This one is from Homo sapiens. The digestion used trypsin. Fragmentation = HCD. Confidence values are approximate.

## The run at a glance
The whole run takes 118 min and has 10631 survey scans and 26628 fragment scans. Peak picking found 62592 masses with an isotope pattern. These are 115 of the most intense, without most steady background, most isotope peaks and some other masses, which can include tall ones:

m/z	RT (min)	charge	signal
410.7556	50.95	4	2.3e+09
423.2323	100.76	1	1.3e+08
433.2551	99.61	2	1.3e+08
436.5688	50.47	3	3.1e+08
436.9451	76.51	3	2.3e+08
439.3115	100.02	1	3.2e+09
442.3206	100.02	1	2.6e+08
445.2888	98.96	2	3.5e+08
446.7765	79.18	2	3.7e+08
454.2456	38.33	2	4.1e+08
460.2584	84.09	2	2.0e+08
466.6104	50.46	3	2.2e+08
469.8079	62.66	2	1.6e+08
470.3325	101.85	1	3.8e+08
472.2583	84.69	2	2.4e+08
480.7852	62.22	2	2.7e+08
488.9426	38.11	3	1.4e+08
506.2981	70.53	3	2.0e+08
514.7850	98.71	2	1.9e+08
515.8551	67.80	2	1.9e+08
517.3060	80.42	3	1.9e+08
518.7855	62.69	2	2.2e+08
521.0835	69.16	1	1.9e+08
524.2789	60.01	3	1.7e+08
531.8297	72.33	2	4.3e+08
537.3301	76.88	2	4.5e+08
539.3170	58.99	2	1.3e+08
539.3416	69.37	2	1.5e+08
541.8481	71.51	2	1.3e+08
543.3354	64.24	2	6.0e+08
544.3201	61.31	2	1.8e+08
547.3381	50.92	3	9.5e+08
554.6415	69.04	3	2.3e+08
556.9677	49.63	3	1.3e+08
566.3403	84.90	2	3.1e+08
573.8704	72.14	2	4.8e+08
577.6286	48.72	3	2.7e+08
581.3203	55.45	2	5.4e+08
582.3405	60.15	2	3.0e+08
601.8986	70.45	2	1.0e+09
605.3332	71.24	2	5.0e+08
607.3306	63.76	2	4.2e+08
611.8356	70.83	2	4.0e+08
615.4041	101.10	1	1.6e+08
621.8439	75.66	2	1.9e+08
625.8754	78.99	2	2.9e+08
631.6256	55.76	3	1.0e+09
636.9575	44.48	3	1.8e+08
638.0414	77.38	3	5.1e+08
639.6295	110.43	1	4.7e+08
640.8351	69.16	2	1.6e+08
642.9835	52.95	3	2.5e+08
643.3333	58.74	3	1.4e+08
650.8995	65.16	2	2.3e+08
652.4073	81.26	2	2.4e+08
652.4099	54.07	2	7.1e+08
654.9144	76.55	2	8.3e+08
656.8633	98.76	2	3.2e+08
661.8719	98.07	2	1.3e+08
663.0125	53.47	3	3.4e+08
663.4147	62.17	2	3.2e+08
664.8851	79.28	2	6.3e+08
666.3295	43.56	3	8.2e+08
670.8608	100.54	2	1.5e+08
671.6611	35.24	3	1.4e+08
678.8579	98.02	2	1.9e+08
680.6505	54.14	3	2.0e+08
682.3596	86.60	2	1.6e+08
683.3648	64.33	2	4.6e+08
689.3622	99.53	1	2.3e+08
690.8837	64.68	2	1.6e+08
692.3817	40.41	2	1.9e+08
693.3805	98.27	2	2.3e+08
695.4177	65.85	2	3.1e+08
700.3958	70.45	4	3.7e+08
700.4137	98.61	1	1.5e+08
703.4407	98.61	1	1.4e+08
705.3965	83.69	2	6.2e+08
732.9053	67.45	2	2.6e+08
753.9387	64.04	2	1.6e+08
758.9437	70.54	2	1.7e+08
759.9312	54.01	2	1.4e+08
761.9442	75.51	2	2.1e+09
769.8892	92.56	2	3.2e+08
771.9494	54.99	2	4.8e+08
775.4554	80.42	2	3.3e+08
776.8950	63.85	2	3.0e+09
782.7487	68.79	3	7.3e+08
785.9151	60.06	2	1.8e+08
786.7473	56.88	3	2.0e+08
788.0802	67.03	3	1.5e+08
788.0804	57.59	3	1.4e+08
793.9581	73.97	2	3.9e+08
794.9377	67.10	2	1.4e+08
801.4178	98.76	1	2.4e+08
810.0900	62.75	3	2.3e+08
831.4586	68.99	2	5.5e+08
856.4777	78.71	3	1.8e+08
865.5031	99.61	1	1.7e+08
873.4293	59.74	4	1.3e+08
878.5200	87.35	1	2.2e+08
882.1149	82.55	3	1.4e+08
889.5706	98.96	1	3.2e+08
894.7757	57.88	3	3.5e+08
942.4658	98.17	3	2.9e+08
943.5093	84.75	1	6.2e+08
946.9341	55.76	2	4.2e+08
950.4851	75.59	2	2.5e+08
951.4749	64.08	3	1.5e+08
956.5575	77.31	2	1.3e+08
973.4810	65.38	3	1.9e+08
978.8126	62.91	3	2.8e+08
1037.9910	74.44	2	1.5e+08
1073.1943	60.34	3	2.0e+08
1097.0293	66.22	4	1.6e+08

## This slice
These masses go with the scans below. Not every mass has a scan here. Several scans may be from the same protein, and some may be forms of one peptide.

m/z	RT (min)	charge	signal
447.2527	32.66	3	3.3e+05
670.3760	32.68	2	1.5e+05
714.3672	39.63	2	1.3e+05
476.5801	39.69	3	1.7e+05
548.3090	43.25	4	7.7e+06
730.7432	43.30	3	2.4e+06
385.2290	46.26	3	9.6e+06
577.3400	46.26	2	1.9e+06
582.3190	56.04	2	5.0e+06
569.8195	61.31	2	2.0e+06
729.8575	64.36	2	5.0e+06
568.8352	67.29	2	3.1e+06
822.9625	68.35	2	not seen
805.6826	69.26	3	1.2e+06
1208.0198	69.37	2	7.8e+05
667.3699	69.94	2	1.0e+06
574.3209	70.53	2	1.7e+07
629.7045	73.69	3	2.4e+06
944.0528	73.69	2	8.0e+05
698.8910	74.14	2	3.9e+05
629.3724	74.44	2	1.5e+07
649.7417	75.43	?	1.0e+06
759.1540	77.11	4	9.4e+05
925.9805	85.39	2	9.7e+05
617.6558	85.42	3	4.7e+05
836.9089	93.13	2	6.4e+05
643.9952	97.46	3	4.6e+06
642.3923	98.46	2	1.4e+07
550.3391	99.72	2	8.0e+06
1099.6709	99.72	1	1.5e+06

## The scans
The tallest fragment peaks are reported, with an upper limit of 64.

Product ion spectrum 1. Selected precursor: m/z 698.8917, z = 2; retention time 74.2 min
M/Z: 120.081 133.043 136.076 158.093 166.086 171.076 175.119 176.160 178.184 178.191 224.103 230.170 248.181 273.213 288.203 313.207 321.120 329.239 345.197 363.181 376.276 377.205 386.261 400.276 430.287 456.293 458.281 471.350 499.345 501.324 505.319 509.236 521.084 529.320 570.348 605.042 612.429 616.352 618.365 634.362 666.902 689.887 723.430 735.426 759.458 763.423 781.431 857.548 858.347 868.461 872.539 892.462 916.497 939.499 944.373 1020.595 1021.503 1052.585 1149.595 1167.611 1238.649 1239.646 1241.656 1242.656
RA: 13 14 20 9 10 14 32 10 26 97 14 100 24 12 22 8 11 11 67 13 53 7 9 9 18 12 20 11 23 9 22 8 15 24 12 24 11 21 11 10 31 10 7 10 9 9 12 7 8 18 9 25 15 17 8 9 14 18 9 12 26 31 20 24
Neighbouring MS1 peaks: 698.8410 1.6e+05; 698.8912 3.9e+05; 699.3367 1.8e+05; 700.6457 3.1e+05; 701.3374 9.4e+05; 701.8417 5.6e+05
Peptide candidates:
#1 [TMT6plex]-DLASFEEK[TMT6plex] (prob. 0.99)
Matched peaks: 120.08: immonium F | 230.17: intact tag | 345.20: b1 | 376.28: y1 | 430.29: a2 | 458.28: b2 | 501.32: a3 | 505.32: y2 | 529.32: b3 | 616.35: b4 | 634.36: y3 | 689.89: p-H2O²⁺ | 735.43: a5 | 763.42: b5 | 781.43: y4 | 868.46: y5 | 892.46: b6 | 939.50: y6 | 1021.50: b7 | 1052.59: y7

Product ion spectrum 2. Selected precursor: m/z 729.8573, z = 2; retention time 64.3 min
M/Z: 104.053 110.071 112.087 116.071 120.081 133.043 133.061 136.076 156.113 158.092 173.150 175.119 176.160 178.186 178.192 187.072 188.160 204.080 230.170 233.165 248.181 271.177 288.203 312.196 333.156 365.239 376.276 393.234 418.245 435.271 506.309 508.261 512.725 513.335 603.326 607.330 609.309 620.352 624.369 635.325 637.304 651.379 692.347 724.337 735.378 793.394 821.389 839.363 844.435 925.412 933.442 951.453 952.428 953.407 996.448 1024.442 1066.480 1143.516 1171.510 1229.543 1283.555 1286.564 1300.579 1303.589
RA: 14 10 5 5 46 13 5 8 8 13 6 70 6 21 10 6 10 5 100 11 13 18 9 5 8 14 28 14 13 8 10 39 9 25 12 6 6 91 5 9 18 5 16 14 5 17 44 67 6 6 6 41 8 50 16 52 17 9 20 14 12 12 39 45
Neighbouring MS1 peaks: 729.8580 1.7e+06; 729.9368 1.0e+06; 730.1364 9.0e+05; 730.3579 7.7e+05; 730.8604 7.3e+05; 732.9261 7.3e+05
Peptide candidates:
#1 [TMT6plex]-YDESDNAFIR (prob. 0.99)
Matched peaks: 112.09: immonium R-NH3 | 120.08: immonium F | 136.08: immonium Y | 158.09: y1-NH3 | 175.12: y1 | 230.17: intact tag | 271.18: y2-NH3 | 288.20: y2 | 333.16: internal-NAF | 365.24: a1 | 393.23: b1 | 418.25: y3-NH3 | 435.27: y3 | 506.31: y4 | 508.26: b2 | 603.33: y5-NH3 | 609.31: a3 | 620.35: y5 | 637.30: b3 | 724.34: b4 | 735.38: y6 | 839.36: b5 | 925.41: a6 | 933.44: y8-H2O | 951.45: y8 | 953.41: b6 | 996.45: a7 | 1024.44: b7 | 1066.48: y9 | 1143.52: a8 | 1171.51: b8

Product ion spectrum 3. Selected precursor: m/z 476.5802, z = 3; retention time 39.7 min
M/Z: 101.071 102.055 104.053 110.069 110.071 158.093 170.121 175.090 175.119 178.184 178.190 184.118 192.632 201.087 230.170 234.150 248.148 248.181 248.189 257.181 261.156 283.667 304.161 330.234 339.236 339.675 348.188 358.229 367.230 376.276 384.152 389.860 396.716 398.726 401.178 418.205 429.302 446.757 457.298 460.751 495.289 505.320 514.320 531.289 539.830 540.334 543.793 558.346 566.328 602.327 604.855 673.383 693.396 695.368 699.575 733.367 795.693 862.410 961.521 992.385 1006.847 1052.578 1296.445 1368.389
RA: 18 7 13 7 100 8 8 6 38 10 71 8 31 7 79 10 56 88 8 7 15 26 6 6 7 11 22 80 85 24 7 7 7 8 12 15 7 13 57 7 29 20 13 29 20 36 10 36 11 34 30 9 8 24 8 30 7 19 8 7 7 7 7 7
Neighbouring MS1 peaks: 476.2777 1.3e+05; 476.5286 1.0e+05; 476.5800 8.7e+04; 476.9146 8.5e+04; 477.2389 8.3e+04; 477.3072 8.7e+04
Peptide candidates:
#1 [TMT6plex]-HQAEMALNER (prob. 0.99)
Matched peaks: 101.07: immonium Q | 102.06: immonium E | 104.05: immonium M | 110.07: immonium H | 158.09: y1-NH3 | 175.12: y1 | 184.12: b1²⁺ | 201.09: internal-AE | 230.17: intact tag | 248.15: b2²⁺ | 283.67: b3²⁺ | 304.16: y2 | 339.24: a1 | 339.68: b4-NH3²⁺ | 348.19: b4²⁺ | 367.23: b1 | 401.18: y3-NH3 | 418.21: y3 | 495.29: b2 | 531.29: y4 | 566.33: b3 | 602.33: y5 | 695.37: b4 | 733.37: y6 | 862.41: y7

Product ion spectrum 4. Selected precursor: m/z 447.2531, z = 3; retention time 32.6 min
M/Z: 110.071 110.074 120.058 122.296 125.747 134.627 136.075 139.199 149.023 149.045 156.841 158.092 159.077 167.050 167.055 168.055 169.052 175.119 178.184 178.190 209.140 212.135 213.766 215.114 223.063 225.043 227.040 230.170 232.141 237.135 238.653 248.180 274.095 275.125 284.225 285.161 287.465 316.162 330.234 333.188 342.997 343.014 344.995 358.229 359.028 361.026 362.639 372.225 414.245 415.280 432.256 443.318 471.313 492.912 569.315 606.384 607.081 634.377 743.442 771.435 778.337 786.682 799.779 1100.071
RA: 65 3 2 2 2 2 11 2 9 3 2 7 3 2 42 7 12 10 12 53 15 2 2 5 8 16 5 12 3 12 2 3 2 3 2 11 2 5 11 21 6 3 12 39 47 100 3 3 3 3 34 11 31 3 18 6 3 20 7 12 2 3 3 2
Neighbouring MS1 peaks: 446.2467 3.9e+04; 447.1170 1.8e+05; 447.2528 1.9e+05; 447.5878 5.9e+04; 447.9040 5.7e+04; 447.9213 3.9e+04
Peptide candidates:
#1 [TMT6plex]-QIYHHVTGR (prob. 0.99)
Matched peaks: 110.07: immonium H | 136.08: immonium Y | 158.09: y1-NH3 | 159.08: internal-TG | 175.12: y1 | 209.14: internal-HV-CO | 215.11: y2-NH3 | 230.17: intact tag | 232.14: y2 | 237.14: internal-HV | 275.13: internal-HH | 285.16: y5²⁺ | 316.16: y3-NH3 | 330.23: a1 | 333.19: y3 | 358.23: b1 | 414.25: y4-H2O | 432.26: y4 | 443.32: a2 | 471.31: b2 | 569.32: y5 | 606.38: a3 | 634.38: b3 | 743.44: a4 | 771.44: b4

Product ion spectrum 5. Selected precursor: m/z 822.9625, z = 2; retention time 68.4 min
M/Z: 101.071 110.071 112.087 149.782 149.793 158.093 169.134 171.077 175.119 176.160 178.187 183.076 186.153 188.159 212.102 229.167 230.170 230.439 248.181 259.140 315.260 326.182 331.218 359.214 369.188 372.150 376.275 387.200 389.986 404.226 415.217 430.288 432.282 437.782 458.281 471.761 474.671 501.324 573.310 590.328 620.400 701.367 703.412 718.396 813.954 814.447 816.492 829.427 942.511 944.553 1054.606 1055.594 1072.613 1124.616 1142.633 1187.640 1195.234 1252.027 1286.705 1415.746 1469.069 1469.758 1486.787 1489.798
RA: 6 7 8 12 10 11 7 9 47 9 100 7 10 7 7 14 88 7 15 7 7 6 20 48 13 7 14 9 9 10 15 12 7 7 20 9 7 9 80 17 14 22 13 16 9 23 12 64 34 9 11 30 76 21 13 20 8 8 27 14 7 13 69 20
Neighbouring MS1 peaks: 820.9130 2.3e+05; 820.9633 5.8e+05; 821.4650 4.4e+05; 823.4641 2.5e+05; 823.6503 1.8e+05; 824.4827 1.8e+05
Peptide candidates:
#1 [TMT6plex]-EVDQQLLSVQTR (prob. 0.99)
Matched peaks: 101.07: immonium Q | 112.09: immonium R-NH3 | 158.09: y1-NH3 | 175.12: y1 | 230.17: intact tag | 259.14: y2-NH3 | 331.22: a1 | 359.21: b1 | 372.15: internal-DQQ | 387.20: y3-NH3 | 404.23: y3 | 430.29: a2 | 458.28: b2 | 573.31: b3 | 590.33: y5 | 701.37: b4 | 703.41: y6 | 813.95: p-H2O²⁺ | 814.45: p-NH3²⁺ | 816.49: y7 | 829.43: b5 | 942.51: b6 | 944.55: y8 | 1054.61: y9-H2O | 1055.59: b7 | 1072.61: y9 | 1124.62: b8-H2O | 1142.63: b8 | 1187.64: y10 | 1286.71: y11

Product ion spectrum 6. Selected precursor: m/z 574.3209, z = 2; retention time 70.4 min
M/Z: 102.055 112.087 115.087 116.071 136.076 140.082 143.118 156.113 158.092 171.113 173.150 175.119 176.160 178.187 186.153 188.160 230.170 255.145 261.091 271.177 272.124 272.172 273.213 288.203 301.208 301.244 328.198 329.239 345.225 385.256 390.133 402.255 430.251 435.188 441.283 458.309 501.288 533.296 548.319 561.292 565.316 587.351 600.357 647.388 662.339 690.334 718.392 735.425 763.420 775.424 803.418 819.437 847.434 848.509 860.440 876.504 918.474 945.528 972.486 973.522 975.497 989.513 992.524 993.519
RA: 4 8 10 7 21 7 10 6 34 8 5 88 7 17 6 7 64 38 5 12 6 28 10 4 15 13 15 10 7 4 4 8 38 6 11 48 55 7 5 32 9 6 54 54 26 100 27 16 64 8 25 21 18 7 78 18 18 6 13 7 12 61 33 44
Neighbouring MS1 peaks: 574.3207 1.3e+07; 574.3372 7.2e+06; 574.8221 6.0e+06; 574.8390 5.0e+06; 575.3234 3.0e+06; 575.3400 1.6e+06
Peptide candidates:
#1 [TMT6plex]-AEMELGLR (prob. 0.99)
Matched peaks: 102.06: immonium E | 112.09: immonium R-NH3 | 143.12: internal-LG-CO | 158.09: y1-NH3 | 171.11: internal-LG | 175.12: y1 | 230.17: intact tag | 261.09: internal-EM | 271.18: y2-NH3 | 273.21: a1 | 288.20: y2 | 301.21: b1 | 328.20: y3-NH3 | 345.23: y3 | 390.13: internal-EME | 402.26: a2 | 430.25: b2 | 441.28: y4-NH3 | 458.31: y4 | 533.30: a3 | 561.29: b3 | 565.32: p-H2O²⁺ | 587.35: y5 | 662.34: a4 | 690.33: b4 | 718.39: y6 | 775.42: a5 | 803.42: b5 | 847.43: y7 | 860.44: b6 | 945.53: a7 | 973.52: b7
Apparently also in the isolation window: [TMT6plex]-VGDVYIPR (2+), giving 272.17: y2 | 385.26: y3 | 501.29: b3 | 548.32: y4 | 600.36: b4 | 647.39: y5 | 763.42: b5 | 819.44: y7 | 876.50: b6

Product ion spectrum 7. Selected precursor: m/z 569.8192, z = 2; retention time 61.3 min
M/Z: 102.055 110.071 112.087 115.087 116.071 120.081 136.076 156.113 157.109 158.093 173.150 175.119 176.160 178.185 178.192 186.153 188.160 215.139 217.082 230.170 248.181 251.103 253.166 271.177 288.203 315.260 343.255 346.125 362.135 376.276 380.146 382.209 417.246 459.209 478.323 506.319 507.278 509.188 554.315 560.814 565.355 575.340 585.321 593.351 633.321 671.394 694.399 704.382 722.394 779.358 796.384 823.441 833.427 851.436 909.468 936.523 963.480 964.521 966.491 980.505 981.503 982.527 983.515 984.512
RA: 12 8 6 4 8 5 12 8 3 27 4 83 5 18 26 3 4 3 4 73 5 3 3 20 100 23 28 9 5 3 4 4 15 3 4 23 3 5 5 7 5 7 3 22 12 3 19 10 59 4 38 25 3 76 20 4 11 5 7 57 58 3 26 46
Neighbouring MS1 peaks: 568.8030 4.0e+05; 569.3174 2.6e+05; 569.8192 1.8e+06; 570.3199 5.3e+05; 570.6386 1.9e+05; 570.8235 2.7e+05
Peptide candidates:
#1 [TMT6plex]-IYSEELR (prob. 0.99)
Matched peaks: 102.06: immonium E | 112.09: immonium R-NH3 | 136.08: immonium Y | 157.11: y1-H2O | 158.09: y1-NH3 | 175.12: y1 | 217.08: internal-SE | 230.17: intact tag | 251.10: internal-YS | 271.18: y2-NH3 | 288.20: y2 | 315.26: a1 | 343.26: b1 | 346.13: internal-SEE | 362.14: internal-YSE-H2O | 380.15: internal-YSE | 417.25: y3 | 459.21: internal-SEEL | 478.32: a2 | 506.32: b2 | 509.19: internal-YSEE | 560.81: p-H2O²⁺ | 565.36: a3 | 575.34: b3-H2O | 593.35: b3 | 633.32: y5 | 694.40: a4 | 704.38: b4-H2O | 722.39: b4 | 779.36: y6-NH3 | 796.38: y6 | 823.44: a5 | 833.43: b5-H2O | 851.44: b5 | 936.52: a6 | 964.52: b6

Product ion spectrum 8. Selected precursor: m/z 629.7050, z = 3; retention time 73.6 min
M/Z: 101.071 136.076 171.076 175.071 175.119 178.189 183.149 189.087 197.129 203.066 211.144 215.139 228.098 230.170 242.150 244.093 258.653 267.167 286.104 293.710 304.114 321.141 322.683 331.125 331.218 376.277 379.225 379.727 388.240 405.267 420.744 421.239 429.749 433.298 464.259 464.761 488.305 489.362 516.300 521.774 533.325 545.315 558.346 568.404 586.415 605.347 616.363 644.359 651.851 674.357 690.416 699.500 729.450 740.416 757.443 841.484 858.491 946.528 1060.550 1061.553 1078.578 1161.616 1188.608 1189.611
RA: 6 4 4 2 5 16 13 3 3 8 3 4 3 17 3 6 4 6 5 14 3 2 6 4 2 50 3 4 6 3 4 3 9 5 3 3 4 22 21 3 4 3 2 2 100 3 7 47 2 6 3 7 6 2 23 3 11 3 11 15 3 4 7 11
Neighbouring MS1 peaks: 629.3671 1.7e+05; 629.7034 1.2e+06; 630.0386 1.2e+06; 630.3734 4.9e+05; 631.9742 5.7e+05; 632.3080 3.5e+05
Peptide candidates:
#1 [TMT6plex]-TGQQLTSDQLPIK[TMT6plex] (prob. 0.99)
Matched peaks: 101.07: immonium Q | 171.08: internal-TS-H2O | 175.07: internal-SD-CO | 183.15: internal-LP-CO | 189.09: internal-TS | 197.13: internal-LT-H2O | 203.07: internal-SD | 211.14: internal-LP | 215.14: internal-LT | 230.17: intact tag | 242.15: internal-QL | 244.09: internal-DQ | 286.10: internal-TSD-H2O | 293.71: y3²⁺ | 304.11: internal-TSD | 331.13: internal-SDQ | 331.22: b1 | 376.28: y1 | 388.24: b2 | 488.31: a3 | 489.36: y2 | 516.30: b3 | 568.40: y3-H2O | 586.42: y3 | 616.36: a4 | 644.36: b4 | 699.50: y4 | 729.45: a5 | 740.42: b5-NH3 | 757.44: b5 | 858.49: b6 | 1060.55: b8 | 1188.61: b9

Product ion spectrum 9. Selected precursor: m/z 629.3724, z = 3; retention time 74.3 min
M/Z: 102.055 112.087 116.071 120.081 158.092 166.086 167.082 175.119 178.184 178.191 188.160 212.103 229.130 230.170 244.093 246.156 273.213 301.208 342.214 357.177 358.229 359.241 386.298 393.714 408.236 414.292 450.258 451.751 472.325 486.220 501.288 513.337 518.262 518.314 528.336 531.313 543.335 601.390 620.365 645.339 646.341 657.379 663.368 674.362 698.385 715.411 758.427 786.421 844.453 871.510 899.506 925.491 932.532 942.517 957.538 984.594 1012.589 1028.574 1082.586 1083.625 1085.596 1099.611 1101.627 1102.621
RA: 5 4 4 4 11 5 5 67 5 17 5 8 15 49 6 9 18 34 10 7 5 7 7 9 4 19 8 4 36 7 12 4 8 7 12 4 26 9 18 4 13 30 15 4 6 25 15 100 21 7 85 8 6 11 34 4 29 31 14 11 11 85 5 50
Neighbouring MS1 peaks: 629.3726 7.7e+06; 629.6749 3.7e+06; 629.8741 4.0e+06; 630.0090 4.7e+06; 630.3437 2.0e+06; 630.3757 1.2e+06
Peptide candidates:
#1 [TMT6plex]-LQGELELRRWAQR with an M+2 precursor (prob. 0.40)
#2 [TMT6plex]-ELAQLVTQQSSLIAR (prob. 0.05)
Another sequence also explains some of the peaks.
Matched peaks, taking the likeliest candidate: 102.06: immonium E | 112.09: immonium R-NH3 | 158.09: y1-NH3 | 175.12: y1 | 230.17: intact tag | 528.34: b3 | 657.38: b4 | 698.39: y11-H2O²⁺ | 871.51: a6 | 899.51: b6 | 984.59: a7 | 1012.59: b7

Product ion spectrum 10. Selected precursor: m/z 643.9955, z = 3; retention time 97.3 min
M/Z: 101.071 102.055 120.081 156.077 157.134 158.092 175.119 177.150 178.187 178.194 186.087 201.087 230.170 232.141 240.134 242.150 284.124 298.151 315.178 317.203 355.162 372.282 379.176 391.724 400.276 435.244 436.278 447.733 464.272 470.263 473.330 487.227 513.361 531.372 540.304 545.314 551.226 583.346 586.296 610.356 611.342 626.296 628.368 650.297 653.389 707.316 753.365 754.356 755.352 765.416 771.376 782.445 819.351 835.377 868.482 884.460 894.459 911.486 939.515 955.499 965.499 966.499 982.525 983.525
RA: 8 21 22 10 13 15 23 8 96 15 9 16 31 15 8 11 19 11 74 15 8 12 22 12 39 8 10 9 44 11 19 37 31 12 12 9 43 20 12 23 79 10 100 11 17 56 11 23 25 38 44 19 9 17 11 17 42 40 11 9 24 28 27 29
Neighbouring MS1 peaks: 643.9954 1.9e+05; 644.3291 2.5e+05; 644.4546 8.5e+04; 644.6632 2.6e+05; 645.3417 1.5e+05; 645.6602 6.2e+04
Peptide candidates: no peptide assigned

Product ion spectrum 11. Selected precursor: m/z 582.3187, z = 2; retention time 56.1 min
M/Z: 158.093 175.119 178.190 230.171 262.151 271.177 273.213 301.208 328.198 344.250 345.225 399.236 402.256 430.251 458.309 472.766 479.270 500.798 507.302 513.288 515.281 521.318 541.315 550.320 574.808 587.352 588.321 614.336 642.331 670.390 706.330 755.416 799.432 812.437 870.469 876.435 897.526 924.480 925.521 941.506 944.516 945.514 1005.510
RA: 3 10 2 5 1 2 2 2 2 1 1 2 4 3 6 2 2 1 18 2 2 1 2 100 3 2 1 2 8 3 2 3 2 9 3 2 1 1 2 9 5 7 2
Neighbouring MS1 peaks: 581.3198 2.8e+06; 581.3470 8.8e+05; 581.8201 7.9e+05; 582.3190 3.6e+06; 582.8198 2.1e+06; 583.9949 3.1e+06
Relative to scan 6, the neutral mass is about 16.00 Da heavier. Shared peaks include scan 6's b1, b2, y1, y3, y4 and y5. Moved by the same mass: that scan's b4 to 706.33, b6 to 876.44.
Peptide candidates:
#1 [TMT6plex]-AEM[Oxidation]ELGLR (prob. 0.99)
Matched peaks: 158.09: y1-NH3 | 175.12: y1 | 230.17: intact tag | 271.18: y2-NH3 | 273.21: a1 | 301.21: b1 | 328.20: y3-NH3 | 345.23: y3 | 402.26: a2 | 430.25: b2 | 458.31: y4 | 513.29: b3-CH4SO | 550.32: p-CH4SO²⁺ | 587.35: y5 | 642.33: b4-CH4SO | 670.39: y6-CH4SO | 706.33: b4 | 755.42: b5-CH4SO | 799.43: y7-CH4SO | 812.44: b6-CH4SO | 876.44: b6 | 925.52: b7-CH4SO

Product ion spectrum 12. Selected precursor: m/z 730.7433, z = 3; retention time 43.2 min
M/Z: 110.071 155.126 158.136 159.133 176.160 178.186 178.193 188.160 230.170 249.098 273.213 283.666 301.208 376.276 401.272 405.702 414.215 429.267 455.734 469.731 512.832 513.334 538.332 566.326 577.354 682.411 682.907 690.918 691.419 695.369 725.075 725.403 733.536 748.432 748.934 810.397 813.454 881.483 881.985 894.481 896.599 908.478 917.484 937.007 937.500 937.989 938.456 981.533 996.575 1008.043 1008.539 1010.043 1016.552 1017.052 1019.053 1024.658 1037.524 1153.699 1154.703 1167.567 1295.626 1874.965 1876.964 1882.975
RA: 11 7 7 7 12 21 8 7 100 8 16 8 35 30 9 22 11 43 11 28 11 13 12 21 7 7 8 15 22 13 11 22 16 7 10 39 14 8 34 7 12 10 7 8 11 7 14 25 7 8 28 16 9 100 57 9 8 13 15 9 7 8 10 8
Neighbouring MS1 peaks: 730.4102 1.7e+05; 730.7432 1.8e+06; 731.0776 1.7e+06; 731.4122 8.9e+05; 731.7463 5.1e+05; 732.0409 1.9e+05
Peptide candidates:
#1 [TMT6plex]-AQHEDQVEQYK[TMT6plex]K[TMT6plex] (prob. 0.99)
Matched peaks: 110.07: immonium H | 230.17: intact tag | 273.21: a1 | 283.67: b3²⁺ | 301.21: b1 | 376.28: y1 | 401.27: a2 | 405.70: b5²⁺ | 429.27: b2 | 469.73: b6²⁺ | 512.83: y4²⁺ | 513.33: y4²⁺+i | 538.33: a3 | 566.33: b3 | 577.35: y5²⁺ | 682.41: y7-NH3²⁺ | 682.91: y7-NH3²⁺+i | 690.92: y7²⁺ | 691.42: y7²⁺+i | 695.37: b4 | 725.08: p-NH3³⁺ | 725.40: p-NH3³⁺+i | 733.54: y2 | 748.43: y8²⁺ | 748.93: y8²⁺+i | 810.40: b5 | 881.48: y10²⁺ | 896.60: y3 | 937.01: y11-NH3²⁺ | 937.50: y11-NH3²⁺+i | 938.46: b6 | 1024.66: y4 | 1037.52: b7 | 1153.70: y5 | 1154.70: y5+i

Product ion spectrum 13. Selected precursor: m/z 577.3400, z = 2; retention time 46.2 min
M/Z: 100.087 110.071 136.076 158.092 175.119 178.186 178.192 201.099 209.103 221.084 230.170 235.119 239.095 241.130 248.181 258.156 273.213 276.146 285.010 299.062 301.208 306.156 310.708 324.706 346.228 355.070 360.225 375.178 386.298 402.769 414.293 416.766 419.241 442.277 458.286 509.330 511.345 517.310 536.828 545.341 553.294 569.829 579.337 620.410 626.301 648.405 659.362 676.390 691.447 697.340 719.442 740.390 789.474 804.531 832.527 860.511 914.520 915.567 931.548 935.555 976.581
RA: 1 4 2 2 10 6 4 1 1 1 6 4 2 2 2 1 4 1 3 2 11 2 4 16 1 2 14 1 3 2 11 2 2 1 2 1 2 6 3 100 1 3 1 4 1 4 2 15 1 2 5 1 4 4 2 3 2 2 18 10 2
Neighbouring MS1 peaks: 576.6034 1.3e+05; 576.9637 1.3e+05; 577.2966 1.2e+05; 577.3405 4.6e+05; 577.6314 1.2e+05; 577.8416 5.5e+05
Peptide candidates:
#1 [TMT6plex]-ALPHAIM[Oxidation]R (prob. 0.99)
Matched peaks: 110.07: immonium H | 158.09: y1-NH3 | 175.12: y1 | 230.17: intact tag | 258.16: y2-CH4SO | 273.21: a1 | 301.21: b1 | 306.16: internal-PHA | 324.71: b4²⁺ | 360.23: b5²⁺ | 386.30: a2 | 414.29: b2 | 416.77: b6²⁺ | 419.24: internal-LPHA | 442.28: y4-CH4SO | 511.35: b3 | 545.34: p-CH4SO²⁺ | 579.34: y5-CH4SO | 620.41: a4 | 648.41: b4 | 676.39: y6-CH4SO | 691.45: a5 | 719.44: b5 | 740.39: y6 | 789.47: y7-CH4SO | 804.53: a6 | 832.53: b6 | 915.57: b7-CH4SO

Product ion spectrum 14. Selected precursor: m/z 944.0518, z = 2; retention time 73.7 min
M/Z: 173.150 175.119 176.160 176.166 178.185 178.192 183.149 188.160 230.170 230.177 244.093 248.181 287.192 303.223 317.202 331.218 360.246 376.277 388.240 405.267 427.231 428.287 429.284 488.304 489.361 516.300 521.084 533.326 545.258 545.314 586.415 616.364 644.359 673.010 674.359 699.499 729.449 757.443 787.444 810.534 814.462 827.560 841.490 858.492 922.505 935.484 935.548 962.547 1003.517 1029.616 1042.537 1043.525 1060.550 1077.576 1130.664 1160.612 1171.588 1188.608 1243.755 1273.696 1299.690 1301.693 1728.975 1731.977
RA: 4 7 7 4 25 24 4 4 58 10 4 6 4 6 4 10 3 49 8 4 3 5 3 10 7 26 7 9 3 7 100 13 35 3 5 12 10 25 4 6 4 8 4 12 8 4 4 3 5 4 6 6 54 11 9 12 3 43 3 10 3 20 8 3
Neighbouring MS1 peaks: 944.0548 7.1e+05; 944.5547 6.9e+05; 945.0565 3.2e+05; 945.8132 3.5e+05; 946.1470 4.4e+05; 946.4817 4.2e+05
Same neutral mass as scan 8, at another charge and at about the same time. The peaks in common include scan 8's b5, b6, b8, b9, y1, y2, y3 and y4.
Peptide candidates:
#1 [TMT6plex]-TGQQLTSDQLPIK[TMT6plex] (prob. 0.99)
Matched peaks: 230.17: intact tag | 244.09: internal-DQ | 303.22: a1 | 331.22: b1 | 360.25: a2 | 376.28: y1 | 388.24: b2 | 427.23: internal-GQQL | 488.30: a3 | 489.36: y2 | 516.30: b3 | 586.42: y3 | 616.36: a4 | 644.36: b4 | 699.50: y4 | 729.45: a5 | 757.44: b5 | 810.53: y5-NH3 | 827.56: y5 | 858.49: b6 | 935.55: p-NH3²⁺ | 1029.62: y7 | 1042.54: b8-H2O | 1043.53: b8-NH3 | 1060.55: b8 | 1130.66: y8 | 1160.61: a9 | 1171.59: b9-NH3 | 1188.61: b9 | 1243.76: y9 | 1273.70: a10 | 1301.69: b10

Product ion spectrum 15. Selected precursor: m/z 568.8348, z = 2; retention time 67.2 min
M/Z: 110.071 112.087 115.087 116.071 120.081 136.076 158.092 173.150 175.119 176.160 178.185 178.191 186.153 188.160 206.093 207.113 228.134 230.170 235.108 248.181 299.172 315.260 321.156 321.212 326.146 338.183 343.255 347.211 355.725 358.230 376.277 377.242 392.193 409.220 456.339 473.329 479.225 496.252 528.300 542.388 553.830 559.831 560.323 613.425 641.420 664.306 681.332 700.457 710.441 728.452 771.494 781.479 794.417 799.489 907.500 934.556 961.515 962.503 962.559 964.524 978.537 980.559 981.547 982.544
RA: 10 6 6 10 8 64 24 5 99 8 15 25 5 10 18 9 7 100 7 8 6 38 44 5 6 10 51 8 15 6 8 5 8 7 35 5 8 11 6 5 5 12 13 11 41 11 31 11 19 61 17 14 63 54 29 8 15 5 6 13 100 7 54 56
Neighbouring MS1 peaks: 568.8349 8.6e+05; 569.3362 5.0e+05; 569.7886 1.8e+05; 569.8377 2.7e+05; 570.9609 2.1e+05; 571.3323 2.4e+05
Peptide candidates:
#1 [TMT6plex]-LLNASAYR (prob. 0.99)
Matched peaks: 112.09: immonium R-NH3 | 136.08: immonium Y | 158.09: y1-NH3 | 175.12: y1 | 207.11: internal-AY-CO | 228.13: internal-LN | 230.17: intact tag | 235.11: internal-AY | 299.17: internal-LNA | 315.26: a1 | 321.16: y2-NH3 | 338.18: y2 | 343.26: b1 | 392.19: y3-NH3 | 409.22: y3 | 456.34: b2 | 479.23: y4-NH3 | 496.25: y4 | 542.39: a3 | 559.83: p-H2O²⁺ | 560.32: p-NH3²⁺ | 613.43: a4 | 641.42: b4 | 664.31: y6-NH3 | 681.33: y6 | 700.46: a5 | 710.44: b5-H2O | 728.45: b5 | 771.49: a6 | 781.48: b6-H2O | 794.42: y7 | 799.49: b6 | 934.56: a7 | 962.56: b7

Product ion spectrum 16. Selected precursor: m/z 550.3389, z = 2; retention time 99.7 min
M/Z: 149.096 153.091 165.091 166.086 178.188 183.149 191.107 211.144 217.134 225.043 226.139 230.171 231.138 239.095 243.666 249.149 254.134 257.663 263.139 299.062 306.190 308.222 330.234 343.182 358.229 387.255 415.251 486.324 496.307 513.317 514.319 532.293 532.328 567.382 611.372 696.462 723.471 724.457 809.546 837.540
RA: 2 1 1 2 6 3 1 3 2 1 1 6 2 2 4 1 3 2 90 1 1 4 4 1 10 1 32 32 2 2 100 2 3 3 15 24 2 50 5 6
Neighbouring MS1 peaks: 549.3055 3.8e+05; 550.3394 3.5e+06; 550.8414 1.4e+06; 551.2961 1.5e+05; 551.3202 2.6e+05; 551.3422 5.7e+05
Peptide candidates:
#1 [TMT6plex]-QGVPIIPF (prob. 0.99)
Matched peaks: 166.09: y1 | 183.15: internal-PI-CO | 211.14: internal-PI | 230.17: intact tag | 263.14: y2 | 330.23: a1 | 358.23: b1 | 387.26: a2 | 415.25: b2 | 486.32: a3 | 496.31: b3-H2O | 514.32: b3 | 611.37: b4 | 696.46: a5 | 724.46: b5 | 809.55: a6 | 837.54: b6

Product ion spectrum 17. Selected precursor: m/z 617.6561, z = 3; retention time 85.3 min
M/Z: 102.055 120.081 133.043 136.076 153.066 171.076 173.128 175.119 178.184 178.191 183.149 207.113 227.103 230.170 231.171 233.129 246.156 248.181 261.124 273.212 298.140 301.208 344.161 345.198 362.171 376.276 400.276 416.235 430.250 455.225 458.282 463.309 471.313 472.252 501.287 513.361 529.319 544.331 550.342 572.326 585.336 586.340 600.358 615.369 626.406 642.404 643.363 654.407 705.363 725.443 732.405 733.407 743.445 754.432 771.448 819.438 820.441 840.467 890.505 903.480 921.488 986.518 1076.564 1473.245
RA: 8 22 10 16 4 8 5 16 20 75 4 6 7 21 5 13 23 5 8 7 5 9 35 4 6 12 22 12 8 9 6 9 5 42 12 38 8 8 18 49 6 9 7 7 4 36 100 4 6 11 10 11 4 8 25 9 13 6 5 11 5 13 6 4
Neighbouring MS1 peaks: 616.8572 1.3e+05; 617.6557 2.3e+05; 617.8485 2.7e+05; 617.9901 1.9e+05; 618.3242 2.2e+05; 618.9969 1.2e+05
Peptide candidates:
#1 [TMT6plex]-AVLEEC[Carbamidomethyl]TSFIPEAR (prob. 0.99)
Matched peaks: 102.06: immonium E | 120.08: immonium F | 133.04: immonium C(cam) | 175.12: y1 | 230.17: intact tag | 246.16: y2 | 273.21: a1 | 298.14: internal-PEA | 301.21: b1 | 400.28: b2 | 455.23: y4-NH3 | 472.25: y4 | 513.36: b3 | 585.34: y5 | 642.40: b4 | 732.41: y6 | 771.45: b5 | 819.44: y7

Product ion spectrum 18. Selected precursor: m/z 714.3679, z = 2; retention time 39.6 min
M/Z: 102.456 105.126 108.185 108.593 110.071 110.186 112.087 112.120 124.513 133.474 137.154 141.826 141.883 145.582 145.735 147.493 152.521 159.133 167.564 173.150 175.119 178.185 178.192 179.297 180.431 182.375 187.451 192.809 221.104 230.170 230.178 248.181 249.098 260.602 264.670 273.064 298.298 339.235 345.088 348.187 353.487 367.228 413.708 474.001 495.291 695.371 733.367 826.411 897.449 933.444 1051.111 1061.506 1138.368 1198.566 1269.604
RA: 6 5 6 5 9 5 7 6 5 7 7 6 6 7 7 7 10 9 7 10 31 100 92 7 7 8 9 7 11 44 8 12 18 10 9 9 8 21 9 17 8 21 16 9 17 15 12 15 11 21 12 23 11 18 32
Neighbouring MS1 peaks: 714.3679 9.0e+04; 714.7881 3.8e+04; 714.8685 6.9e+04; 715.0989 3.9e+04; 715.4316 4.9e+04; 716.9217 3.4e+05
The same neutral mass as scan 3, at another charge and at about the same time. Shared peaks include that scan's b1, b2, b4, y1 and y6.
Peptide candidates:
#1 [TMT6plex]-HQAEMALNER (prob. 0.99)
Matched peaks: 110.07: immonium H | 112.09: immonium R-NH3 | 175.12: y1 | 230.17: intact tag | 339.24: a1 | 367.23: b1 | 413.71: b5²⁺ | 495.29: b2 | 695.37: b4 | 733.37: y6 | 826.41: b5 | 897.45: b6 | 933.44: y8 | 1061.51: y9

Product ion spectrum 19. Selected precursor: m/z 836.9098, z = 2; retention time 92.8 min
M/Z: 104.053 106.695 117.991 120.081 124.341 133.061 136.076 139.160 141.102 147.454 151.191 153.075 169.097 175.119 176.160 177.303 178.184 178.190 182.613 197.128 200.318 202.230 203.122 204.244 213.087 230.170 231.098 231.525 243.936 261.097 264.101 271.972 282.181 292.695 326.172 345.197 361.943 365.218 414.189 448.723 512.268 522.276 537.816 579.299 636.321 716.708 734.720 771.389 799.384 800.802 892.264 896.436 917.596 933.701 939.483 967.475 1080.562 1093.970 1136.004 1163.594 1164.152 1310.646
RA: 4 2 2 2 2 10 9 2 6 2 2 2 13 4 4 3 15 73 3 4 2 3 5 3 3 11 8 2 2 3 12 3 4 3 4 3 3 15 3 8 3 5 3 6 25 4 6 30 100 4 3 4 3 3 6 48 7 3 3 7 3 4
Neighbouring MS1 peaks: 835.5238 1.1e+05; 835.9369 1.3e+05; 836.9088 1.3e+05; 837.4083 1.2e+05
Peptide candidates:
#1 [TMT6plex]-YEGGYPALTEVMN (prob. 0.99)
Matched peaks: 104.05: immonium M | 133.06: y1 | 136.08: immonium Y | 141.10: internal-PA-CO | 169.10: internal-PA | 213.09: internal-TE-H2O | 230.17: intact tag | 231.10: internal-TE | 264.10: y2 | 282.18: internal-PAL | 522.28: b2 | 579.30: b3 | 636.32: b4 | 771.39: a5 | 799.38: b5 | 896.44: b6 | 939.48: a7 | 967.48: b7 | 1080.56: b8 | 1163.59: b9-H2O | 1310.65: b10

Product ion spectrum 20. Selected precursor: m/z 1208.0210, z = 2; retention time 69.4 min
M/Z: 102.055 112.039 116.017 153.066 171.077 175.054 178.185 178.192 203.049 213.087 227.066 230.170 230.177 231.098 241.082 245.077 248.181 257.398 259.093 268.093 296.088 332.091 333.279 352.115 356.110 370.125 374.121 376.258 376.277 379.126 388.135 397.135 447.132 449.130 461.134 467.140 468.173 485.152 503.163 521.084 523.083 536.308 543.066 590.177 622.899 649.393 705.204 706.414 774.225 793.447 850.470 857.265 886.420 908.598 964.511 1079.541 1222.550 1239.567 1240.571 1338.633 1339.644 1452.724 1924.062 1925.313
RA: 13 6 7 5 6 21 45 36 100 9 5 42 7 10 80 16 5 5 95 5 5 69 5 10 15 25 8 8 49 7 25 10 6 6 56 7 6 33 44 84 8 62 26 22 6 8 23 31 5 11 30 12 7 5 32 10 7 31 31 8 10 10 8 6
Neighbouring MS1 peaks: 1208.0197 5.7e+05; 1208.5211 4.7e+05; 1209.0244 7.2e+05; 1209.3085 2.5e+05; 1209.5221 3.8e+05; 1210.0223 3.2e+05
Peptide candidates:
#1 [Acetyl]-C[Carbamidomethyl]EEEDSTALVC[Carbamidomethyl]DNGSGLC[Carbamidomethyl]K[TMT6plex] (prob. 0.99)
Matched peaks: 102.06: immonium E | 175.05: a1 | 203.05: b1 | 227.07: internal-ED-H2O | 230.17: intact tag | 231.10: internal-EE-CO | 241.08: internal-EE-H2O | 245.08: internal-ED | 259.09: internal-EE | 332.09: b2 | 356.11: internal-EED-H2O | 370.13: internal-EEE-H2O | 374.12: internal-EED | 376.28: y1 | 388.14: internal-EEE | 447.13: internal-C[Carbamidomethyl]DNG | 461.13: b3 | 503.16: internal-EEED | 536.31: y2 | 590.18: b4 | 649.39: y3 | 705.20: b5 | 706.41: y4 | 774.23: b6-H2O | 793.45: y5 | 850.47: y6 | 964.51: y7 | 1079.54: y8 | 1222.55: y9-NH3 | 1239.57: y9 | 1240.57: y9+i | 1338.63: y10 | 1339.64: y10+i

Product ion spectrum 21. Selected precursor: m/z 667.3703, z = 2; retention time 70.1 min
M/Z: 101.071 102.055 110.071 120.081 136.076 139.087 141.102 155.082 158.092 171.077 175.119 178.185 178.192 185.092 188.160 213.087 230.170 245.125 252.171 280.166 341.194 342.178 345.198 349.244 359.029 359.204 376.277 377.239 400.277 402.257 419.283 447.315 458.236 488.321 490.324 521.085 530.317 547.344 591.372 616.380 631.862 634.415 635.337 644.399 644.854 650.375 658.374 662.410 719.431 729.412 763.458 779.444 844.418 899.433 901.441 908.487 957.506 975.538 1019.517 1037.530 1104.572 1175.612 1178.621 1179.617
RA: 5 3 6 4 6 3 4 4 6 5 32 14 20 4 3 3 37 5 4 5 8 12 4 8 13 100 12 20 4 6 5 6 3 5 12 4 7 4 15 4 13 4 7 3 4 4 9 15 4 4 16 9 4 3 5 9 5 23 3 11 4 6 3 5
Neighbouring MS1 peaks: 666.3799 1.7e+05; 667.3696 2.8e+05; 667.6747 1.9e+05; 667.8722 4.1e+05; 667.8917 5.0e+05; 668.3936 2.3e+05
Peptide candidates:
#1 [TMT6plex]-FLTATPDPSR (prob. 0.99)
Matched peaks: 120.08: immonium F | 158.09: y1-NH3 | 175.12: y1 | 185.09: internal-PS | 213.09: internal-PD | 230.17: intact tag | 245.13: y2-NH3 | 341.19: y3-H2O | 342.18: y3-NH3 | 349.24: a1 | 359.20: y3 | 377.24: b1 | 490.32: b2 | 591.37: b3 | 634.42: a4 | 644.40: b4-H2O | 662.41: b4 | 763.46: b5 | 844.42: y8 | 957.51: y9 | 975.54: b7

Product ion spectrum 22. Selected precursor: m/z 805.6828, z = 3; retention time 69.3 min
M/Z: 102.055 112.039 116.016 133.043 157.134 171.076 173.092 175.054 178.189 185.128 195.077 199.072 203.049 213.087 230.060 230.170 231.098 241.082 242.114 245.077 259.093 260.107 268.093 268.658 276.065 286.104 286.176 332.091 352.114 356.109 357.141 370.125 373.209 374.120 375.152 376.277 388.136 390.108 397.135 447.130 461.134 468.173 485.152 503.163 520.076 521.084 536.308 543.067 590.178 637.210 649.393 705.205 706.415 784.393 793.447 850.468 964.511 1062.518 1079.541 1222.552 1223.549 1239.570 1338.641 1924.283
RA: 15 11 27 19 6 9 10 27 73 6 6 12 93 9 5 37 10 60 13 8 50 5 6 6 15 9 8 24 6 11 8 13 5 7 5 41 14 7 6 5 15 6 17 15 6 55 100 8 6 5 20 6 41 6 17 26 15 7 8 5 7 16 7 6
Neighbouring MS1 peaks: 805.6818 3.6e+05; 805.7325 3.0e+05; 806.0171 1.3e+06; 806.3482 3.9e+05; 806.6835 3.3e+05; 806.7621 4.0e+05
Same neutral mass as scan 20, at another charge and at about the same time. Recurring here: that scan's y3, y4, y5, y6, y7, y8, y9 and y10.
Peptide candidates:
#1 [Acetyl]-C[Carbamidomethyl]EEEDSTALVC[Carbamidomethyl]DNGSGLC[Carbamidomethyl]K[TMT6plex] (prob. 0.99)
Matched peaks: 102.06: immonium E | 133.04: immonium C(cam) | 157.13: internal-AL-CO | 173.09: internal-TA | 175.05: a1 | 185.13: internal-AL | 203.05: b1 | 230.17: intact tag | 231.10: internal-EE-CO | 241.08: internal-EE-H2O | 245.08: internal-ED | 259.09: internal-EE | 260.11: internal-VC[Carbamidomethyl] | 268.66: y2²⁺ | 276.07: internal-C[Carbamidomethyl]D | 286.18: internal-TAL | 332.09: b2 | 356.11: internal-EED-H2O | 370.13: internal-EEE-H2O | 373.21: internal-STAL | 374.12: internal-EED | 375.15: internal-DSTA | 376.28: y1 | 388.14: internal-EEE | 390.11: internal-C[Carbamidomethyl]DN | 447.13: internal-C[Carbamidomethyl]DNG | 461.13: b3 | 503.16: internal-EEED | 536.31: y2 | 590.18: b4 | 649.39: y3 | 705.21: b5 | 706.42: y4 | 793.45: y5 | 850.47: y6 | 964.51: y7 | 1062.52: y8-NH3 | 1079.54: y8 | 1222.55: y9-NH3 | 1223.55: y9-NH3+i | 1239.57: y9 | 1338.64: y10

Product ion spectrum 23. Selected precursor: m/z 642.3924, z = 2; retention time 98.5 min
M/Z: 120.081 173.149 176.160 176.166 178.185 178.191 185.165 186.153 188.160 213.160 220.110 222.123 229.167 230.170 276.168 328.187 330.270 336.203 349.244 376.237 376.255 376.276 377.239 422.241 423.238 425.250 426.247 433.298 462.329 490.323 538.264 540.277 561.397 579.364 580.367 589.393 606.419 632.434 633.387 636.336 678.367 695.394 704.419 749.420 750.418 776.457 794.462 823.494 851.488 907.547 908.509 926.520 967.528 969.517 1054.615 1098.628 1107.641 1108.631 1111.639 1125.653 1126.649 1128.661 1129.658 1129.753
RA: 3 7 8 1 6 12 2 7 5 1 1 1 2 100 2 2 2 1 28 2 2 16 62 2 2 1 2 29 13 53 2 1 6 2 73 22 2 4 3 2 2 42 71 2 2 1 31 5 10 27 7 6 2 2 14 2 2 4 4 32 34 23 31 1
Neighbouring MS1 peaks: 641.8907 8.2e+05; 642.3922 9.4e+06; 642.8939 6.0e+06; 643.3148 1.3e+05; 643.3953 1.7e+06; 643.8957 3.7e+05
Peptide candidates:
#1 [TMT6plex]-FLVDFGK[TMT6plex] (prob. 0.99)
Matched peaks: 120.08: immonium F | 185.17: internal-LV-CO | 213.16: internal-LV | 230.17: intact tag | 328.19: internal-LVD | 349.24: a1 | 376.28: y1 | 377.24: b1 | 433.30: y2 | 462.33: a2 | 490.32: b2 | 561.40: a3 | 580.37: y3 | 589.39: b3 | 633.39: p-H2O²⁺ | 678.37: y4-NH3 | 695.39: y4 | 704.42: b4 | 776.46: y5-H2O | 794.46: y5 | 823.49: a5 | 851.49: b5 | 907.55: y6 | 908.51: b6

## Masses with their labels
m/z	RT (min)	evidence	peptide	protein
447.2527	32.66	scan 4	[TMT6plex]-QIYHHVTGR	DERA
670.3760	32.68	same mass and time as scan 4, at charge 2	[TMT6plex]-QIYHHVTGR	DERA
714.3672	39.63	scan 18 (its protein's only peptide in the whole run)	[TMT6plex]-HQAEMALNER	NCK1 (rests on one peptide)
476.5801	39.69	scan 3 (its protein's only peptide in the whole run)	[TMT6plex]-HQAEMALNER	NCK1 (rests on one peptide)
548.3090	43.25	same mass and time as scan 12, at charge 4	[TMT6plex]-AQHEDQVEQYK[TMT6plex]K[TMT6plex]	LMNA
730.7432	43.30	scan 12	[TMT6plex]-AQHEDQVEQYK[TMT6plex]K[TMT6plex]	LMNA
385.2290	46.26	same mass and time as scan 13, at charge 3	[TMT6plex]-ALPHAIM[Oxidation]R	ACTA2 (or a close relative)
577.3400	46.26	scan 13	[TMT6plex]-ALPHAIM[Oxidation]R	ACTA2 (or a close relative)
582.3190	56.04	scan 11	[TMT6plex]-AEM[Oxidation]ELGLR	HK1
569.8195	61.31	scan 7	[TMT6plex]-IYSEELR	LMNA
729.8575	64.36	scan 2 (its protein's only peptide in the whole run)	[TMT6plex]-YDESDNAFIR	TIMM44 (rests on one peptide)
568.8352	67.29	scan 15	[TMT6plex]-LLNASAYR	GIT1
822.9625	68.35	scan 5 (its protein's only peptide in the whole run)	[TMT6plex]-EVDQQLLSVQTR	TUBB1 (rests on one peptide)
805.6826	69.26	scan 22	[Acetyl]-C[Carbamidomethyl]EEEDSTALVC[Carbamidomethyl]DNGSGLC[Carbamidomethyl]K[TMT6plex]	ACTA2
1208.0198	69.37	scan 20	[Acetyl]-C[Carbamidomethyl]EEEDSTALVC[Carbamidomethyl]DNGSGLC[Carbamidomethyl]K[TMT6plex]	ACTA2
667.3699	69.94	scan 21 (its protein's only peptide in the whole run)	[TMT6plex]-FLTATPDPSR	SCRN2 (rests on one peptide)
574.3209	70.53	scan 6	[TMT6plex]-AEMELGLR	HK1
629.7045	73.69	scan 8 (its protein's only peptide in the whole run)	[TMT6plex]-TGQQLTSDQLPIK[TMT6plex]	ABI3BP (rests on one peptide)
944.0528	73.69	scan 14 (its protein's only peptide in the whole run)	[TMT6plex]-TGQQLTSDQLPIK[TMT6plex]	ABI3BP (rests on one peptide)
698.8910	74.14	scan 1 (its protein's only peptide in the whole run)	[TMT6plex]-DLASFEEK[TMT6plex]	MCF2L (rests on one peptide)
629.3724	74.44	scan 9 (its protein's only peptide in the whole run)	[TMT6plex]-LQGELELRRWAQR with an M+2 precursor (only a guess)	CROCC2, if the peptide is right (rests on one peptide)
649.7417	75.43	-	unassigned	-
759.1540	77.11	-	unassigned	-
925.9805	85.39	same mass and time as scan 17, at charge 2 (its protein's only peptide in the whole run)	[TMT6plex]-AVLEEC[Carbamidomethyl]TSFIPEAR	CMPK2 (rests on one peptide)
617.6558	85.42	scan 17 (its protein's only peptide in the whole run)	[TMT6plex]-AVLEEC[Carbamidomethyl]TSFIPEAR	CMPK2 (rests on one peptide)
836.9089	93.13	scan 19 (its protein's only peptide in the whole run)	[TMT6plex]-YEGGYPALTEVMN	NIPSNAP2 (rests on one peptide)
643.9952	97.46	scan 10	unassigned	-
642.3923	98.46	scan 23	[TMT6plex]-FLVDFGK[TMT6plex]	SELENBP1
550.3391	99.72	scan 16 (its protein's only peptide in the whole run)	[TMT6plex]-QGVPIIPF	LDHD (rests on one peptide)
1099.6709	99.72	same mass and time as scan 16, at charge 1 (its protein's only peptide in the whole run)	[TMT6plex]-QGVPIIPF	LDHD (rests on one peptide)

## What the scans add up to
- Scans 7 and 12: 2 peptides of Prelamin-A/C (LMNA, P02545). These scans cover residues 210-216 and 250-261 of its 664 residues.
- Scans 13, 20 and 22: 2 peptides of Actin, aortic smooth muscle (ACTA2, P62736). These scans cover residues 2-20 and 172-179 of its 377 residues. 1 of the peptides could also come from a close relative.